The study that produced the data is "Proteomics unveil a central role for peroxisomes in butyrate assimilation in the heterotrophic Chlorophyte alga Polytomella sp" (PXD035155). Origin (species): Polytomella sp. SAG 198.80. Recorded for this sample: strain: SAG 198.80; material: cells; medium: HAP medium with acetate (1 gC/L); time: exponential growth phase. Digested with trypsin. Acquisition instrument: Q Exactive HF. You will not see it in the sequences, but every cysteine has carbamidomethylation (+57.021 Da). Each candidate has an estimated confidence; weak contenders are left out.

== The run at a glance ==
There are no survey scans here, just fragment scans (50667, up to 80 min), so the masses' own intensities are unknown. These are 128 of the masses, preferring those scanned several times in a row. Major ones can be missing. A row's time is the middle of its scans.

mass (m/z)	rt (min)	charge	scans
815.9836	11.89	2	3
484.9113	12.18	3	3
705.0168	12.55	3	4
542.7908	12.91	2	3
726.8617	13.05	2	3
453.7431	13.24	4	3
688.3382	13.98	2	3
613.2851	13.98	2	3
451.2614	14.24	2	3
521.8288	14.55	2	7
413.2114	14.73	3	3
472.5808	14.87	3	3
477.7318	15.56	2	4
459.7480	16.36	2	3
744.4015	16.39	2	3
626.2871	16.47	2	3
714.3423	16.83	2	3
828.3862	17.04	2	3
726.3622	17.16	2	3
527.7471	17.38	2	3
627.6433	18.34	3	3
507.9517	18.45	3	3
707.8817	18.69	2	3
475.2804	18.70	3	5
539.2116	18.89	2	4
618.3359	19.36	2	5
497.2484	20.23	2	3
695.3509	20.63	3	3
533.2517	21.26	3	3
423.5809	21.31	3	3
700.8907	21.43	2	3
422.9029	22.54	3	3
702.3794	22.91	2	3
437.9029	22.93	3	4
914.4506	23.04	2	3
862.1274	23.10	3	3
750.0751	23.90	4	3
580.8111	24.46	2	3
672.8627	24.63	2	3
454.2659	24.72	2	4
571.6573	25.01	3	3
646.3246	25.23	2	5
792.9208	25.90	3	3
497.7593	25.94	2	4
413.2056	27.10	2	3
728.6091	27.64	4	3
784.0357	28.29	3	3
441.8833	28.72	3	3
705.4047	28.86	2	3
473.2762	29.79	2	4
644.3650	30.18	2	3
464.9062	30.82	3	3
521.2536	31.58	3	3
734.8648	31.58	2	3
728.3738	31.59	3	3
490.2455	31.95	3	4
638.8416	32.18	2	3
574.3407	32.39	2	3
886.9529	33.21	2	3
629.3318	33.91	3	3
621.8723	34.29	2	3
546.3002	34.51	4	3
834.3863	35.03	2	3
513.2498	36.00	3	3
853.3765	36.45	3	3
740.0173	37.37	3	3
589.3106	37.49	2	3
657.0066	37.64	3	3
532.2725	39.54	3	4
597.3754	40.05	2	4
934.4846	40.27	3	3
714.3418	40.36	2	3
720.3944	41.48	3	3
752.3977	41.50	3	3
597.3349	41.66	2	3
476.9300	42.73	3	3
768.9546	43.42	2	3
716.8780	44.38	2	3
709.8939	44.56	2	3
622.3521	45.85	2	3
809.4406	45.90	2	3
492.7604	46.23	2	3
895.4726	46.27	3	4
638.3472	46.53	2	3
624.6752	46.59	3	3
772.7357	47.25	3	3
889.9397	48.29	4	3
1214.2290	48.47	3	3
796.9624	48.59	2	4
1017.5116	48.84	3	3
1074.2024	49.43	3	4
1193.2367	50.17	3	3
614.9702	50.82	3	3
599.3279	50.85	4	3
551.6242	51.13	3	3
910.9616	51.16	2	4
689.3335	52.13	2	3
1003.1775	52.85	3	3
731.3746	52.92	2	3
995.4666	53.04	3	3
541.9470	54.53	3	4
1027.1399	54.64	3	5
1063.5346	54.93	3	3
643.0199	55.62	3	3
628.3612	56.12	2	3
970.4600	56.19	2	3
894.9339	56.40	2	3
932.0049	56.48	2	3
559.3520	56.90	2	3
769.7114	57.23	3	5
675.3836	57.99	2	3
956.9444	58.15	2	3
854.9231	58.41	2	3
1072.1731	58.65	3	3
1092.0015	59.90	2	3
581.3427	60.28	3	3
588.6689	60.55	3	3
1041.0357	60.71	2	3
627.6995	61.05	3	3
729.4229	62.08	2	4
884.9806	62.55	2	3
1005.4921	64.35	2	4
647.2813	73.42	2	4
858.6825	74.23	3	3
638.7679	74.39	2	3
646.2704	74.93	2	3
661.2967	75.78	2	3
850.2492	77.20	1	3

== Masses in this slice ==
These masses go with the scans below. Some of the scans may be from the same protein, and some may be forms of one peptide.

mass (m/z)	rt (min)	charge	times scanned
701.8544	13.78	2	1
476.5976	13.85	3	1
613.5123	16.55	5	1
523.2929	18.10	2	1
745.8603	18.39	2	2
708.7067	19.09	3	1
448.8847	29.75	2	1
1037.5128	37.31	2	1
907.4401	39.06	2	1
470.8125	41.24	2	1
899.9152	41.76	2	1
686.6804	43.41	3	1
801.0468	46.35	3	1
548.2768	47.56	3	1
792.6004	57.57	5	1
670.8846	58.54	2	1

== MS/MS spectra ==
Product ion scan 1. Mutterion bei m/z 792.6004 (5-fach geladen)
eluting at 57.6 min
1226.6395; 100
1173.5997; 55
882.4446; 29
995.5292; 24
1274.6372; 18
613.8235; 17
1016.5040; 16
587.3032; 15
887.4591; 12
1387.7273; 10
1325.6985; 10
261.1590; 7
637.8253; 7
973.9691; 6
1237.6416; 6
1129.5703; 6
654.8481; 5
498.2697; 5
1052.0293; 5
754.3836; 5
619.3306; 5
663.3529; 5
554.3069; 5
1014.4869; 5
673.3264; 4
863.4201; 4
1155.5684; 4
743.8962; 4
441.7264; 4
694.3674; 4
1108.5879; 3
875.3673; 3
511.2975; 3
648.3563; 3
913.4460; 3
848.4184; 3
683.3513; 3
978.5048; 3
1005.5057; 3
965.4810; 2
Proposed peptide: IGHFVEAQILEALDVDYVDESEVLTPADEIHHINK
How sure: probable, 90%
Protein: pyridoxal 5'-phosphate synthase (glutamine hydrolyzing) (PPAR00522_LOCUS1067, A0A7S0UN04, Polytomella parva)
Explained peaks:
1226.6395; 100 <n/a>
1173.5997; 55 <y10>
882.4446; 29 <b8>
995.5292; 24 <b9>
1274.6372; 18 <y11>
613.8235; 17 <n/a>
1016.5040; 16 <n/a>
587.3032; 15 <y10^2>
887.4591; 12 <n/a>
1387.7273; 10 <y12>
1325.6985; 10 <n/a>
261.1590; 7 <n/a>
637.8253; 7 <y11^2>
973.9691; 6 <y17^2>
1237.6416; 6 <n/a>
1129.5703; 6 <n/a>
654.8481; 5 <b12^2>
498.2697; 5 <b9^2>
1052.0293; 5 <n/a>
754.3836; 5 <b7>
619.3306; 5 <b11^2>
663.3529; 5 <n/a>
554.3069; 5 <b5>
1014.4869; 5 <n/a>
673.3264; 4 <n/a>
863.4201; 4 <n/a>
1155.5684; 4 <n/a>
743.8962; 4 <y13^2>
441.7264; 4 <b8^2>
694.3674; 4 <y12^2>
1108.5879; 3 <n/a>
875.3673; 3 <n/a>
511.2975; 3 <y4>
648.3563; 3 <y5>
913.4460; 3 <n/a>
848.4184; 3 <n/a>
683.3513; 3 <b6>
978.5048; 3 <b9-NH3>
1005.5057; 3 <y8>
965.4810; 2 <n/a>

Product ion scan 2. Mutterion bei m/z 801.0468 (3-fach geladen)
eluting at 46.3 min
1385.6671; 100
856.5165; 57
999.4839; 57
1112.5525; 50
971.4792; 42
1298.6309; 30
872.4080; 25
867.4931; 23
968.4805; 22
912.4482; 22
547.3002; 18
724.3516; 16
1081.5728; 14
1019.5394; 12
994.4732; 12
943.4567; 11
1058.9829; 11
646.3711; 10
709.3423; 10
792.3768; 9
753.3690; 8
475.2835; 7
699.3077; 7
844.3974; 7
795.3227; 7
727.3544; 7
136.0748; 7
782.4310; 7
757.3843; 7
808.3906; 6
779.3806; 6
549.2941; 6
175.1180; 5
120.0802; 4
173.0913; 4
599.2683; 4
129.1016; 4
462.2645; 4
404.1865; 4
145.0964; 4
Proposed peptide: TALETEAYHSWLSGQFYIER
How sure: probable, 90%
Protein: Signal recognition particle subunit SRP68 (PPAR00522_LOCUS10380, A0A7S0V0H2, Polytomella parva)
Explained peaks:
1385.6671; 100 <y11>
856.5165; 57 <n/a>
999.4839; 57 <y8>
1112.5525; 50 <y9>
971.4792; 42 <n/a>
1298.6309; 30 <y10>
872.4080; 25 <n/a>
867.4931; 23 <n/a>
968.4805; 22 <n/a>
912.4482; 22 <y7>
547.3002; 18 <n/a>
724.3516; 16 <n/a>
1081.5728; 14 <n/a>
1019.5394; 12 <n/a>
994.4732; 12 <n/a>
943.4567; 11 <y15^2>
1058.9829; 11 <n/a>
646.3711; 10 <n/a>
709.3423; 10 <n/a>
792.3768; 9 <n/a>
753.3690; 8 <y12-NH3^2>
475.2835; 7 <n/a>
699.3077; 7 <n/a>
844.3974; 7 <n/a>
795.3227; 7 <n/a>
727.3544; 7 <n/a>
136.0748; 7 <immonium Y>
782.4310; 7 <n/a>
757.3843; 7 <n/a>
808.3906; 6 <n/a>
779.3806; 6 <n/a>
549.2941; 6 <n/a>
175.1180; 5 <y1>
120.0802; 4 <immonium F>
173.0913; 4 <b2>
599.2683; 4 <n/a>
129.1016; 4 <n/a>
462.2645; 4 <n/a>
404.1865; 4 <n/a>
145.0964; 4 <a2>

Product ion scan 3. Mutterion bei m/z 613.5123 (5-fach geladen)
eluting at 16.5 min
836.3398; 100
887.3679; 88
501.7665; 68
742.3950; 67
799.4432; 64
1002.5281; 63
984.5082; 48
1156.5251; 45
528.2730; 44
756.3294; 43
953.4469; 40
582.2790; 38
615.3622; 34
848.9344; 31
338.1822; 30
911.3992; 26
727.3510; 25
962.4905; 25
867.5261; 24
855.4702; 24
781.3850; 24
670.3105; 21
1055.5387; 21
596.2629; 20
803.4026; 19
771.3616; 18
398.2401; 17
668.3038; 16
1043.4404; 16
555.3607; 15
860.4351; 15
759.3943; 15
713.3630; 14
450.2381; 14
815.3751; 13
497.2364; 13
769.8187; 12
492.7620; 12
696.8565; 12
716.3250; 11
Proposed peptide: no reliable match

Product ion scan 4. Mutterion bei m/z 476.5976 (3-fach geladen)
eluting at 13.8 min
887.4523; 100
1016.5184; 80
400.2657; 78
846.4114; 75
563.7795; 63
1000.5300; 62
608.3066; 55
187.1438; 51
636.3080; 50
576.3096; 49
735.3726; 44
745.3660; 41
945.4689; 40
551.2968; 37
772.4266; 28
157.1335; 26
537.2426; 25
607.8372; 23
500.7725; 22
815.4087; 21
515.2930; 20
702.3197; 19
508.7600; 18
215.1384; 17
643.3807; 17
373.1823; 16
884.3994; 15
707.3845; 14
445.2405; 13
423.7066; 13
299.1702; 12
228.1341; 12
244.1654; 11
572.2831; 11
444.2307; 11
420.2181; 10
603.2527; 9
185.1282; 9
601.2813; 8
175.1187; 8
Proposed peptide: AIVQAVTHYSNPK
How sure: probable, 90%
Protein: pyridoxal 5'-phosphate synthase (glutamine hydrolyzing) (PPAR00522_LOCUS1067, A0A7S0UN04, Polytomella parva)
Explained peaks:
887.4523; 100 <n/a>
1016.5184; 80 <y9>
400.2657; 78 <n/a>
846.4114; 75 <y7>
563.7795; 63 <y10-H2O^2>
1000.5300; 62 <n/a>
608.3066; 55 <y5>
187.1438; 51 <n/a>
636.3080; 50 <n/a>
576.3096; 49 <n/a>
735.3726; 44 <n/a>
745.3660; 41 <y6>
945.4689; 40 <y8>
551.2968; 37 <n/a>
772.4266; 28 <n/a>
157.1335; 26 <a2>
537.2426; 25 <n/a>
607.8372; 23 <n/a>
500.7725; 22 <n/a>
815.4087; 21 <n/a>
515.2930; 20 <n/a>
702.3197; 19 <n/a>
508.7600; 18 <y9^2>
215.1384; 17 <n/a>
643.3807; 17 <n/a>
373.1823; 16 <y6^2>
884.3994; 15 <n/a>
707.3845; 14 <n/a>
445.2405; 13 <y4>
423.7066; 13 <y7^2>
299.1702; 12 <VQA internal>
228.1341; 12 <n/a>
244.1654; 11 <y2>
572.2831; 11 <n/a>
444.2307; 11 <n/a>
420.2181; 10 <n/a>
603.2527; 9 <n/a>
185.1282; 9 <b2>
601.2813; 8 <n/a>
175.1187; 8 <n/a>
Looks chimeric with: GQVHDVVLVGGSTR, 3+, precursor 475.26. Ions: 175.1187 is y1 | 420.2181 is y4 | 537.2426 is b5 | 576.3096 is y6 | 636.3080 is b6 | 735.3726 is b7

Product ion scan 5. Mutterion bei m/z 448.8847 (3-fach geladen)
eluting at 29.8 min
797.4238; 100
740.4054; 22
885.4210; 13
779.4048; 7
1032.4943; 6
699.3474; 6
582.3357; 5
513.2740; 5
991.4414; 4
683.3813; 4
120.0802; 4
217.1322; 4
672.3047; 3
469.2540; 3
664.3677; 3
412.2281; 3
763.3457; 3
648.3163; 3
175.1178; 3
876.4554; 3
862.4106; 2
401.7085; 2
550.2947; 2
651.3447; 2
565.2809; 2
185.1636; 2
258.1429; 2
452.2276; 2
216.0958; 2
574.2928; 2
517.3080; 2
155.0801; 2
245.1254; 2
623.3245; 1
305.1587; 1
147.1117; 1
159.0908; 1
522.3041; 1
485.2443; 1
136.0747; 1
Proposed peptide: TNPFWWTHQK
How sure: confident, 99%
Protein: MPN domain-containing protein (PPAR00522_LOCUS19706, A0A7S0VFW5, Polytomella parva)
Explained peaks:
797.4238; 100 <n/a>
740.4054; 22 <n/a>
885.4210; 13 <y6>
779.4048; 7 <n/a>
1032.4943; 6 <y7>
699.3474; 6 <y5>
582.3357; 5 <n/a>
513.2740; 5 <y4>
991.4414; 4 <n/a>
683.3813; 4 <n/a>
120.0802; 4 <immonium F>
217.1322; 4 <n/a>
672.3047; 3 <n/a>
469.2540; 3 <n/a>
664.3677; 3 <n/a>
412.2281; 3 <y3>
763.3457; 3 <n/a>
648.3163; 3 <n/a>
175.1178; 3 <n/a>
876.4554; 3 <n/a>
862.4106; 2 <n/a>
401.7085; 2 <n/a>
550.2947; 2 <n/a>
651.3447; 2 <n/a>
565.2809; 2 <y8^2>
185.1636; 2 <n/a>
258.1429; 2 <y2-NH3>
452.2276; 2 <n/a>
216.0958; 2 <b2>
574.2928; 2 <n/a>
517.3080; 2 <n/a>
155.0801; 2 <n/a>
245.1254; 2 <n/a>
623.3245; 1 <n/a>
305.1587; 1 <n/a>
147.1117; 1 <y1>
159.0908; 1 <immonium W>
522.3041; 1 <n/a>
485.2443; 1 <n/a>
136.0747; 1 <n/a>

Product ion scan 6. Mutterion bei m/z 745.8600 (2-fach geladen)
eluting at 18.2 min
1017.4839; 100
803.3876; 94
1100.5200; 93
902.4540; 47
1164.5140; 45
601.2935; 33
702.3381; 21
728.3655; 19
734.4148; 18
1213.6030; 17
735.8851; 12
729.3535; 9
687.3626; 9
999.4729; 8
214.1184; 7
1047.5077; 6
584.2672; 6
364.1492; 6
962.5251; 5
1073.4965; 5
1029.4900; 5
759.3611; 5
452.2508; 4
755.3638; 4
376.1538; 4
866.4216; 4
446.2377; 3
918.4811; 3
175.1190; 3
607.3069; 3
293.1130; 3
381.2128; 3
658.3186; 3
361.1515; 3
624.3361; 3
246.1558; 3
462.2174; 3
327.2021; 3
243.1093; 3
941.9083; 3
Proposed peptide: GGVIM(ox)DVTTPEEAR
How sure: confident, 99%
Protein: pyridoxal 5'-phosphate synthase (glutamine hydrolyzing) (PPAR00522_LOCUS1067, A0A7S0UN04, Polytomella parva)
Explained peaks:
1017.4839; 100 <y9>
803.3876; 94 <y7>
1100.5200; 93 <y10-CH4SO>
902.4540; 47 <y8>
1164.5140; 45 <y10>
601.2935; 33 <y5>
702.3381; 21 <y6>
728.3655; 19 <n/a>
734.4148; 18 <n/a>
1213.6030; 17 <y11-CH4SO>
735.8851; 12 <n/a>
729.3535; 9 <n/a>
687.3626; 9 <n/a>
999.4729; 8 <y9-H2O>
214.1184; 7 <b3>
1047.5077; 6 <n/a>
584.2672; 6 <y5-NH3>
364.1492; 6 <n/a>
962.5251; 5 <n/a>
1073.4965; 5 <n/a>
1029.4900; 5 <n/a>
759.3611; 5 <n/a>
452.2508; 4 <n/a>
755.3638; 4 <n/a>
376.1538; 4 <IM(ox)D internal>
866.4216; 4 <n/a>
446.2377; 3 <n/a>
918.4811; 3 <n/a>
175.1190; 3 <y1>
607.3069; 3 <n/a>
293.1130; 3 <n/a>
381.2128; 3 <n/a>
658.3186; 3 <n/a>
361.1515; 3 <n/a>
624.3361; 3 <b7-CH4SO>
246.1558; 3 <y2>
462.2174; 3 <n/a>
327.2021; 3 <b4>
243.1093; 3 <n/a>
941.9083; 3 <n/a>

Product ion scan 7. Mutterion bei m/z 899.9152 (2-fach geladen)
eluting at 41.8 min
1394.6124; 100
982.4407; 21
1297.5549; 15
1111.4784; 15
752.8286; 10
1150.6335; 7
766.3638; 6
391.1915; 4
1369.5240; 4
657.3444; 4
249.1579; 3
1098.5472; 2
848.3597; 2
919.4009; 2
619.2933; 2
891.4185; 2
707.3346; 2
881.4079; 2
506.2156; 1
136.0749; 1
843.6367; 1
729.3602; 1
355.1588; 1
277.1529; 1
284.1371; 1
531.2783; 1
Proposed peptide: YIQPWESEFIDSER
How sure: confident, 99%
Protein: MPN domain-containing protein (PPAR00522_LOCUS19706, A0A7S0VFW5, Polytomella parva)
Explained peaks:
1394.6124; 100 <y11>
982.4407; 21 <y8>
1297.5549; 15 <y10>
1111.4784; 15 <y9>
752.8286; 10 <y12-H2O^2>
1150.6335; 7 <n/a>
766.3638; 6 <y6>
391.1915; 4 <y3>
1369.5240; 4 <n/a>
657.3444; 4 <n/a>
249.1579; 3 <a2>
1098.5472; 2 <n/a>
848.3597; 2 <n/a>
919.4009; 2 <n/a>
619.2933; 2 <y5>
891.4185; 2 <n/a>
707.3346; 2 <n/a>
881.4079; 2 <n/a>
506.2156; 1 <y4>
136.0749; 1 <immonium Y>
843.6367; 1 <n/a>
729.3602; 1 <n/a>
355.1588; 1 <n/a>
277.1529; 1 <b2>
284.1371; 1 <PW internal>
531.2783; 1 <n/a>

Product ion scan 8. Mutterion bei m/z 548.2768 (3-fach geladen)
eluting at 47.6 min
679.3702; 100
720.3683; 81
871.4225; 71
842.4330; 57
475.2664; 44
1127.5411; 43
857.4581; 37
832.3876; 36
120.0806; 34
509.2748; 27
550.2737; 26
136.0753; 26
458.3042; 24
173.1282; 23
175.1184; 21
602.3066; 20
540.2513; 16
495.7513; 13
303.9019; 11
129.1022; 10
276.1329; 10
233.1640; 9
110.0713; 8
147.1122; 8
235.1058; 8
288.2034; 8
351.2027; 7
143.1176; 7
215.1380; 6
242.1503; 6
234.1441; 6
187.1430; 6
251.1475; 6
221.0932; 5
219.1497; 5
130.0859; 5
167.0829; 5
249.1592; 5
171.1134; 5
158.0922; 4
Proposed peptide: VAAEMAEVYGLFQSK
How sure: confident, 99%
Protein: Peptidase M1 leukotriene A4 hydrolase/aminopeptidase C-terminal domain-containing protein (PPAR00522_LOCUS21835, A0A7S0VL87, Polytomella parva)
Explained peaks:
679.3702; 100 <y6>
720.3683; 81 <n/a>
871.4225; 71 <n/a>
842.4330; 57 <y7>
475.2664; 44 <n/a>
1127.5411; 43 <n/a>
857.4581; 37 <n/a>
832.3876; 36 <n/a>
120.0806; 34 <immonium F>
509.2748; 27 <y4>
550.2737; 26 <n/a>
136.0753; 26 <immonium Y>
458.3042; 24 <n/a>
173.1282; 23 <n/a>
175.1184; 21 <n/a>
602.3066; 20 <n/a>
540.2513; 16 <n/a>
495.7513; 13 <n/a>
303.9019; 11 <n/a>
129.1022; 10 <y1-H2O>
276.1329; 10 <n/a>
233.1640; 9 <n/a>
110.0713; 8 <n/a>
147.1122; 8 <y1>
235.1058; 8 <n/a>
288.2034; 8 <n/a>
351.2027; 7 <n/a>
143.1176; 7 <a2>
215.1380; 6 <n/a>
242.1503; 6 <b3>
234.1441; 6 <y2>
187.1430; 6 <n/a>
251.1475; 6 <n/a>
221.0932; 5 <n/a>
219.1497; 5 <n/a>
130.0859; 5 <y1-NH3>
167.0829; 5 <n/a>
249.1592; 5 <n/a>
171.1134; 5 <b2>
158.0922; 4 <n/a>

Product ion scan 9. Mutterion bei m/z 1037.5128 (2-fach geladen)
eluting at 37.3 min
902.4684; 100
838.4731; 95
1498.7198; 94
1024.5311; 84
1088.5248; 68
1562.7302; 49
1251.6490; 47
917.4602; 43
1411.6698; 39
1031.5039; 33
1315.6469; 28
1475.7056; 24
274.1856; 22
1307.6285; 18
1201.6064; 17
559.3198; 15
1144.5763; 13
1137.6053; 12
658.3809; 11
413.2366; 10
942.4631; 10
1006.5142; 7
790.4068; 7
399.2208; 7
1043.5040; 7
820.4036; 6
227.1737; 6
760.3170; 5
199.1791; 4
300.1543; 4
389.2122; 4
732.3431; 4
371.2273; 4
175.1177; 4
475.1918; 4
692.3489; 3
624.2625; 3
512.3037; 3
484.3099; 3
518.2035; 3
Proposed peptide: ILADVSCNLGEPM(ox)VGIDVR
How sure: confident, 99%
Protein: pyridoxal 5'-phosphate synthase (glutamine hydrolyzing) (PPAR00522_LOCUS1067, A0A7S0UN04, Polytomella parva)
Explained peaks:
902.4684; 100 <y8>
838.4731; 95 <y8-CH4SO>
1498.7198; 94 <b14-NH3>
1024.5311; 84 <y10-CH4SO>
1088.5248; 68 <y10>
1562.7302; 49 <y14>
1251.6490; 47 <n/a>
917.4602; 43 <n/a>
1411.6698; 39 <n/a>
1031.5039; 33 <y9>
1315.6469; 28 <y12>
1475.7056; 24 <y13>
274.1856; 22 <y2>
1307.6285; 18 <n/a>
1201.6064; 17 <y11>
559.3198; 15 <y5>
1144.5763; 13 <n/a>
1137.6053; 12 <n/a>
658.3809; 11 <y6>
413.2366; 10 <b4>
942.4631; 10 <n/a>
1006.5142; 7 <n/a>
790.4068; 7 <n/a>
399.2208; 7 <LADV internal>
1043.5040; 7 <b10>
820.4036; 6 <n/a>
227.1737; 6 <b2>
760.3170; 5 <n/a>
199.1791; 4 <a2>
300.1543; 4 <LAD internal>
389.2122; 4 <y3>
732.3431; 4 <n/a>
371.2273; 4 <n/a>
175.1177; 4 <y1>
475.1918; 4 <SCNL internal>
692.3489; 3 <n/a>
624.2625; 3 <n/a>
512.3037; 3 <b5>
484.3099; 3 <a5>
518.2035; 3 <n/a>

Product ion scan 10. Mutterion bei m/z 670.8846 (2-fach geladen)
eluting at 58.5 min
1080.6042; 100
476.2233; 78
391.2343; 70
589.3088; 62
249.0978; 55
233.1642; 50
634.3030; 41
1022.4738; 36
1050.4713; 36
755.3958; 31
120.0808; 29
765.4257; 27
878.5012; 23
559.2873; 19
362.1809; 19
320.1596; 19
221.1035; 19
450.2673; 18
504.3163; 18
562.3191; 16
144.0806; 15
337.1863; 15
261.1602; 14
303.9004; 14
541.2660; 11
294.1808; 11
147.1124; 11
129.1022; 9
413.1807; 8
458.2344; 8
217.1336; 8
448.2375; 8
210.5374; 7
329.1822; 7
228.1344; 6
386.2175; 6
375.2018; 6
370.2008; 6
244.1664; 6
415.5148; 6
Proposed peptide: FITTLNFLPFK
How sure: confident, 99%
Protein: Uncharacterized protein (PPAR00522_LOCUS21507, A0A7S0VNQ3, Polytomella parva)
Explained peaks:
1080.6042; 100 <y9>
476.2233; 78 <n/a>
391.2343; 70 <y3>
589.3088; 62 <n/a>
249.0978; 55 <n/a>
233.1642; 50 <a2>
634.3030; 41 <n/a>
1022.4738; 36 <n/a>
1050.4713; 36 <n/a>
755.3958; 31 <n/a>
120.0808; 29 <immonium F>
765.4257; 27 <y6>
878.5012; 23 <y7>
559.2873; 19 <n/a>
362.1809; 19 <n/a>
320.1596; 19 <n/a>
221.1035; 19 <n/a>
450.2673; 18 <n/a>
504.3163; 18 <y4>
562.3191; 16 <n/a>
144.0806; 15 <n/a>
337.1863; 15 <n/a>
261.1602; 14 <b2>
303.9004; 14 <n/a>
541.2660; 11 <n/a>
294.1808; 11 <y2>
147.1124; 11 <y1>
129.1022; 9 <y1-H2O>
413.1807; 8 <n/a>
458.2344; 8 <n/a>
217.1336; 8 <n/a>
448.2375; 8 <n/a>
210.5374; 7 <n/a>
329.1822; 7 <TLN internal>
228.1344; 6 <n/a>
386.2175; 6 <n/a>
375.2018; 6 <LNF internal>
370.2008; 6 <n/a>
244.1664; 6 <n/a>
415.5148; 6 <n/a>

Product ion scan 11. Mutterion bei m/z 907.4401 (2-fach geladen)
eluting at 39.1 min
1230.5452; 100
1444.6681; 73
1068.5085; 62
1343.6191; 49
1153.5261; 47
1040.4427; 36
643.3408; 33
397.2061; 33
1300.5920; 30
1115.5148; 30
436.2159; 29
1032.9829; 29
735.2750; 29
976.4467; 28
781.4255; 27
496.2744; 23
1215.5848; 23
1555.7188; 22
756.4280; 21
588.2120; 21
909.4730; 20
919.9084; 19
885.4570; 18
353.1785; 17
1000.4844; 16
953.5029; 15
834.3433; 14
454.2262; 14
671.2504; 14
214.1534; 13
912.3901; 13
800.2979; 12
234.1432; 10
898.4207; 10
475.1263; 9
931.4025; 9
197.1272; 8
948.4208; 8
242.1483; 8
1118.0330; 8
Proposed peptide: QLQTIDDDELFVYSK
How sure: confident, 99%
Protein: pyridoxal 5'-phosphate synthase (glutamine hydrolyzing) (PPAR00522_LOCUS1067, A0A7S0UN04, Polytomella parva)
Explained peaks:
1230.5452; 100 <y10>
1444.6681; 73 <y12>
1068.5085; 62 <n/a>
1343.6191; 49 <y11>
1153.5261; 47 <b10-H2O>
1040.4427; 36 <b9-H2O>
643.3408; 33 <y5>
397.2061; 33 <y3>
1300.5920; 30 <b11-H2O>
1115.5148; 30 <y9>
436.2159; 29 <n/a>
1032.9829; 29 <n/a>
735.2750; 29 <n/a>
976.4467; 28 <n/a>
781.4255; 27 <n/a>
496.2744; 23 <y4>
1215.5848; 23 <n/a>
1555.7188; 22 <y13-NH3>
756.4280; 21 <y6>
588.2120; 21 <n/a>
909.4730; 20 <n/a>
919.9084; 19 <n/a>
885.4570; 18 <y7>
353.1785; 17 <b3-NH3>
1000.4844; 16 <y8>
953.5029; 15 <n/a>
834.3433; 14 <n/a>
454.2262; 14 <b4-NH3>
671.2504; 14 <n/a>
214.1534; 13 <a2>
912.3901; 13 <b8-NH3>
800.2979; 12 <n/a>
234.1432; 10 <y2>
898.4207; 10 <parent-H2O^2>
475.1263; 9 <DDDE internal>
931.4025; 9 <n/a>
197.1272; 8 <n/a>
948.4208; 8 <n/a>
242.1483; 8 <b2>
1118.0330; 8 <n/a>

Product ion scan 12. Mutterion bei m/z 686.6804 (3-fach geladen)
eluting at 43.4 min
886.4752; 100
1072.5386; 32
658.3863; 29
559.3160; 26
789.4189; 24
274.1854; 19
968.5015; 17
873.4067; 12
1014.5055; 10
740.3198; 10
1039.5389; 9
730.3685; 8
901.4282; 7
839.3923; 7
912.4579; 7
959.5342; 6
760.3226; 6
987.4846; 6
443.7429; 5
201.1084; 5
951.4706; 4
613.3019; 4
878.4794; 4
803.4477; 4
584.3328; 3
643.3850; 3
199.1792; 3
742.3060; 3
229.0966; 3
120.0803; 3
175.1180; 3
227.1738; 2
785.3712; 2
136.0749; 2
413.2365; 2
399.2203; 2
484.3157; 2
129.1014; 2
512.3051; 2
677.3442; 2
Against scan 9, the neutral mass is about 15.99 Da lighter. Shared peaks include that scan's b2, b4, b5, y1, y2, y5 and y6. Moved by the same mass: scan 9's y8 to 886.4752, y10 to 1072.5386.
Proposed peptide: ILADVSCNLGEPMVGIDVR
How sure: confident, 99%
Protein: pyridoxal 5'-phosphate synthase (glutamine hydrolyzing) (PPAR00522_LOCUS1067, A0A7S0UN04, Polytomella parva)
Explained peaks:
886.4752; 100 <y8>
1072.5386; 32 <y10>
658.3863; 29 <y6>
559.3160; 26 <y5>
789.4189; 24 <y7>
274.1854; 19 <y2>
968.5015; 17 <n/a>
873.4067; 12 <b8>
1014.5055; 10 <n/a>
740.3198; 10 <n/a>
1039.5389; 9 <n/a>
730.3685; 8 <n/a>
901.4282; 7 <n/a>
839.3923; 7 <n/a>
912.4579; 7 <n/a>
959.5342; 6 <n/a>
760.3226; 6 <n/a>
987.4846; 6 <n/a>
443.7429; 5 <y8^2>
201.1084; 5 <n/a>
951.4706; 4 <n/a>
613.3019; 4 <n/a>
878.4794; 4 <n/a>
803.4477; 4 <n/a>
584.3328; 3 <n/a>
643.3850; 3 <n/a>
199.1792; 3 <a2>
742.3060; 3 <n/a>
229.0966; 3 <PM internal>
120.0803; 3 <n/a>
175.1180; 3 <y1>
227.1738; 2 <b2>
785.3712; 2 <n/a>
136.0749; 2 <n/a>
413.2365; 2 <b4>
399.2203; 2 <LADV internal>
484.3157; 2 <n/a>
129.1014; 2 <n/a>
512.3051; 2 <b5>
677.3442; 2 <n/a>

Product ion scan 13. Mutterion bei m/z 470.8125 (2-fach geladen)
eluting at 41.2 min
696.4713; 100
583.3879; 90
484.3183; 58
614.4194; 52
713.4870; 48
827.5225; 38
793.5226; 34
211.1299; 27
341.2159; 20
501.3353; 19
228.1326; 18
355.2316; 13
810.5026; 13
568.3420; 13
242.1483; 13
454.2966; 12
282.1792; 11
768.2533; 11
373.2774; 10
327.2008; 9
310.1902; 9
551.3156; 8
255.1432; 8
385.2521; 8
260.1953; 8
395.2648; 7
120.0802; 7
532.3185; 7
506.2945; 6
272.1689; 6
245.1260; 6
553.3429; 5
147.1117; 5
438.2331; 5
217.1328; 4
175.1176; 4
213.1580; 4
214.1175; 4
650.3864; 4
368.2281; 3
Proposed peptide: LNVLQIIK
How sure: confident, 99%
Protein: Signal recognition particle subunit SRP68 (PPAR00522_LOCUS10380, A0A7S0V0H2, Polytomella parva)
Explained peaks:
696.4713; 100 <n/a>
583.3879; 90 <n/a>
484.3183; 58 <n/a>
614.4194; 52 <y5>
713.4870; 48 <y6>
827.5225; 38 <y7>
793.5226; 34 <n/a>
211.1299; 27 <n/a>
341.2159; 20 <VLQ internal>
501.3353; 19 <y4>
228.1326; 18 <b2>
355.2316; 13 <LQI internal>
810.5026; 13 <y7-NH3>
568.3420; 13 <b5>
242.1483; 13 <LQ internal>
454.2966; 12 <VLQI internal>
282.1792; 11 <n/a>
768.2533; 11 <n/a>
373.2774; 10 <y3>
327.2008; 9 <b3>
310.1902; 9 <n/a>
551.3156; 8 <b5-NH3>
255.1432; 8 <n/a>
385.2521; 8 <n/a>
260.1953; 8 <y2>
395.2648; 7 <n/a>
120.0802; 7 <n/a>
532.3185; 7 <n/a>
506.2945; 6 <n/a>
272.1689; 6 <n/a>
245.1260; 6 <n/a>
553.3429; 5 <n/a>
147.1117; 5 <y1>
438.2331; 5 <n/a>
217.1328; 4 <n/a>
175.1176; 4 <n/a>
213.1580; 4 <VL internal>
214.1175; 4 <NV internal>
650.3864; 4 <n/a>
368.2281; 3 <n/a>
Looks chimeric with: FPLVVLPR, 2+, precursor 470.80. Ions: 175.1176 is y1 | 245.1260 is b2 | 272.1689 is y2 | 385.2521 is y3 | 484.3183 is y4 | 583.3879 is y5 | 696.4713 is y6 | 793.5226 is y7

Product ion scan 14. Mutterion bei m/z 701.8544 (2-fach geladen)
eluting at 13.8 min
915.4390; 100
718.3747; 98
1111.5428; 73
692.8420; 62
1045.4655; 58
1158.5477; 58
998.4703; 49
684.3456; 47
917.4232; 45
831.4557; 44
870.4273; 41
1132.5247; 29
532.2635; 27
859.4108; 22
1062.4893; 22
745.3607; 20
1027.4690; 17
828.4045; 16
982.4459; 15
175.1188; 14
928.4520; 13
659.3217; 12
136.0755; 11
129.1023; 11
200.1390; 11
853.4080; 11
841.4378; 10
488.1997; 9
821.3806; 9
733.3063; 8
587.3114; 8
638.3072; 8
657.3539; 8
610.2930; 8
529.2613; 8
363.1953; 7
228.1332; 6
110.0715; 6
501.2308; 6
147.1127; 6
Proposed peptide: QVLM(ox)SSGSTTFTK
How sure: confident, 99%
Protein: MPN domain-containing protein (PPAR00522_LOCUS19706, A0A7S0VFW5, Polytomella parva)
Explained peaks:
915.4390; 100 <y9>
718.3747; 98 <n/a>
1111.5428; 73 <n/a>
692.8420; 62 <parent-H2O^2>
1045.4655; 58 <n/a>
1158.5477; 58 <y11-NH3>
998.4703; 49 <y10-CH4SO>
684.3456; 47 <y6>
917.4232; 45 <n/a>
831.4557; 44 <n/a>
870.4273; 41 <n/a>
1132.5247; 29 <n/a>
532.2635; 27 <n/a>
859.4108; 22 <n/a>
1062.4893; 22 <y10>
745.3607; 20 <n/a>
1027.4690; 17 <n/a>
828.4045; 16 <y8>
982.4459; 15 <n/a>
175.1188; 14 <n/a>
928.4520; 13 <n/a>
659.3217; 12 <n/a>
136.0755; 11 <n/a>
129.1023; 11 <y1-H2O>
200.1390; 11 <a2>
853.4080; 11 <n/a>
841.4378; 10 <n/a>
488.1997; 9 <n/a>
821.3806; 9 <n/a>
733.3063; 8 <n/a>
587.3114; 8 <n/a>
638.3072; 8 <n/a>
657.3539; 8 <n/a>
610.2930; 8 <n/a>
529.2613; 8 <n/a>
363.1953; 7 <n/a>
228.1332; 6 <b2>
110.0715; 6 <n/a>
501.2308; 6 <n/a>
147.1127; 6 <y1>

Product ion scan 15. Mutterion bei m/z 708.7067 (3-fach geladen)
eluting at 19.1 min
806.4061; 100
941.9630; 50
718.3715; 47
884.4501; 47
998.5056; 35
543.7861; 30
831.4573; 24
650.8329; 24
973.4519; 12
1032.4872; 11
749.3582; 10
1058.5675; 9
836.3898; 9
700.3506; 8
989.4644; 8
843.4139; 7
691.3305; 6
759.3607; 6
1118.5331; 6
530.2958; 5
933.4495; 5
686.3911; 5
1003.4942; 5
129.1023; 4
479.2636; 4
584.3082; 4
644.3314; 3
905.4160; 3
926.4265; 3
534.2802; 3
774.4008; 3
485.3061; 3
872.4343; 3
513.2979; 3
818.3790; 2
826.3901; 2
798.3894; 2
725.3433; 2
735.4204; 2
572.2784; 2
Proposed peptide: KLDGVPVDVDERDQALAQR
How sure: probable, 90%
Protein: Dynein axonemal light chain 1 (PPAR00522_LOCUS19835, A0A6U0YTQ6, Polytomella parva)
Explained peaks:
806.4061; 100 <y14^2>
941.9630; 50 <y17^2>
718.3715; 47 <n/a>
884.4501; 47 <y16^2>
998.5056; 35 <y18^2>
543.7861; 30 <y9^2>
831.4573; 24 <n/a>
650.8329; 24 <y11^2>
973.4519; 12 <n/a>
1032.4872; 11 <n/a>
749.3582; 10 <n/a>
1058.5675; 9 <n/a>
836.3898; 9 <n/a>
700.3506; 8 <n/a>
989.4644; 8 <n/a>
843.4139; 7 <n/a>
691.3305; 6 <n/a>
759.3607; 6 <n/a>
1118.5331; 6 <n/a>
530.2958; 5 <n/a>
933.4495; 5 <y17-NH3^2>
686.3911; 5 <y6>
1003.4942; 5 <n/a>
129.1023; 4 <n/a>
479.2636; 4 <y8^2>
584.3082; 4 <n/a>
644.3314; 3 <n/a>
905.4160; 3 <n/a>
926.4265; 3 <n/a>
534.2802; 3 <n/a>
774.4008; 3 <n/a>
485.3061; 3 <a5>
872.4343; 3 <n/a>
513.2979; 3 <b5>
818.3790; 2 <n/a>
826.3901; 2 <n/a>
798.3894; 2 <n/a>
725.3433; 2 <n/a>
735.4204; 2 <n/a>
572.2784; 2 <n/a>

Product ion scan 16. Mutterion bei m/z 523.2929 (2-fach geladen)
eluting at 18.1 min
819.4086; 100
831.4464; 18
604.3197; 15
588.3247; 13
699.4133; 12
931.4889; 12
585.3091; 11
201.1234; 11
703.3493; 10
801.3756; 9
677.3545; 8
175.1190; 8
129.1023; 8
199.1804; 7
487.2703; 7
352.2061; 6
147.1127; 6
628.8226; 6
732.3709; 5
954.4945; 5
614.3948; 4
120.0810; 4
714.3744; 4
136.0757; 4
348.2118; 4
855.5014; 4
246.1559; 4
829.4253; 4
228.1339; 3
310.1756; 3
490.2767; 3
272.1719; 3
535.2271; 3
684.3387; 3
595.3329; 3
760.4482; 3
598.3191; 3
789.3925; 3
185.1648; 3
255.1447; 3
Proposed peptide: LISQNAFPR
How sure: confident, 99%
Protein: Uncharacterized protein (PPAR00522_LOCUS5199, A0A7S0UTD7, Polytomella parva)
Explained peaks:
819.4086; 100 <y7>
831.4464; 18 <n/a>
604.3197; 15 <y5>
588.3247; 13 <n/a>
699.4133; 12 <n/a>
931.4889; 12 <n/a>
585.3091; 11 <n/a>
201.1234; 11 <IS internal>
703.3493; 10 <n/a>
801.3756; 9 <n/a>
677.3545; 8 <n/a>
175.1190; 8 <y1>
129.1023; 8 <n/a>
199.1804; 7 <a2>
487.2703; 7 <n/a>
352.2061; 6 <n/a>
147.1127; 6 <n/a>
628.8226; 6 <n/a>
732.3709; 5 <y6>
954.4945; 5 <n/a>
614.3948; 4 <n/a>
120.0810; 4 <immonium F>
714.3744; 4 <n/a>
136.0757; 4 <n/a>
348.2118; 4 <n/a>
855.5014; 4 <n/a>
246.1559; 4 <n/a>
829.4253; 4 <n/a>
228.1339; 3 <n/a>
310.1756; 3 <n/a>
490.2767; 3 <y4>
272.1719; 3 <y2>
535.2271; 3 <n/a>
684.3387; 3 <n/a>
595.3329; 3 <n/a>
760.4482; 3 <n/a>
598.3191; 3 <n/a>
789.3925; 3 <n/a>
185.1648; 3 <n/a>
255.1447; 3 <y2-NH3>

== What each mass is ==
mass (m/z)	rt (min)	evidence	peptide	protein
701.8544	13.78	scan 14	QVLM(ox)SSGSTTFTK	MPN domain-containing protein (A0A7S0VFW5)
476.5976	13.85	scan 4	AIVQAVTHYSNPK	pyridoxal 5'-phosphate synthase (glutamine hydrolyzing) (A0A7S0UN04)
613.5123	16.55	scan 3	unlabelled	-
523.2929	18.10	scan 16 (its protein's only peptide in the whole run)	LISQNAFPR	Uncharacterized protein (A0A7S0UTD7) (rests on one peptide)
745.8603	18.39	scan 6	GGVIM(ox)DVTTPEEAR	pyridoxal 5'-phosphate synthase (glutamine hydrolyzing) (A0A7S0UN04)
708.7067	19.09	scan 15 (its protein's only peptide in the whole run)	KLDGVPVDVDERDQALAQR	Dynein axonemal light chain 1 (A0A6U0YTQ6) (rests on one peptide)
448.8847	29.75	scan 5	TNPFWWTHQK	MPN domain-containing protein (A0A7S0VFW5)
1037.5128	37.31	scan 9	ILADVSCNLGEPM(ox)VGIDVR	pyridoxal 5'-phosphate synthase (glutamine hydrolyzing) (A0A7S0UN04)
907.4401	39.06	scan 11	QLQTIDDDELFVYSK	pyridoxal 5'-phosphate synthase (glutamine hydrolyzing) (A0A7S0UN04)
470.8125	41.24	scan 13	LNVLQIIK	Signal recognition particle subunit SRP68 (A0A7S0V0H2)
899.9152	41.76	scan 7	YIQPWESEFIDSER	MPN domain-containing protein (A0A7S0VFW5)
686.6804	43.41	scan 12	ILADVSCNLGEPMVGIDVR	pyridoxal 5'-phosphate synthase (glutamine hydrolyzing) (A0A7S0UN04)
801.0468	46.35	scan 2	TALETEAYHSWLSGQFYIER	Signal recognition particle subunit SRP68 (A0A7S0V0H2)
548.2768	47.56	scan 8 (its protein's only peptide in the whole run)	VAAEMAEVYGLFQSK	Peptidase M1 leukotriene A4 hydrolase/aminopeptidase C-terminal domain-containing protein (A0A7S0VL87) (rests on one peptide)
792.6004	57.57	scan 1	IGHFVEAQILEALDVDYVDESEVLTPADEIHHINK	pyridoxal 5'-phosphate synthase (glutamine hydrolyzing) (A0A7S0UN04)
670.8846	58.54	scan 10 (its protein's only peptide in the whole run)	FITTLNFLPFK	Uncharacterized protein (A0A7S0VNQ3) (rests on one peptide)

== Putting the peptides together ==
- Scans 1, 4, 6, 9, 11 and 12: 5 peptides of pyridoxal 5'-phosphate synthase (glutamine hydrolyzing) (PPAR00522_LOCUS1067, A0A7S0UN04, Polytomella parva). These scans cover residues 22-35, 87-121, 176-190 and 253-284 of its 296 residues.
- Scans 2 and 13: 2 peptides of Signal recognition particle subunit SRP68 (PPAR00522_LOCUS10380, A0A7S0V0H2, Polytomella parva). These scans cover residues 19-26 and 141-160 of its 283 residues.
- Scans 5, 7 and 14: 3 peptides of MPN domain-containing protein (PPAR00522_LOCUS19706, A0A7S0VFW5, Polytomella parva). These scans cover residues 71-83, 196-209 and 275-284 of its 479 residues.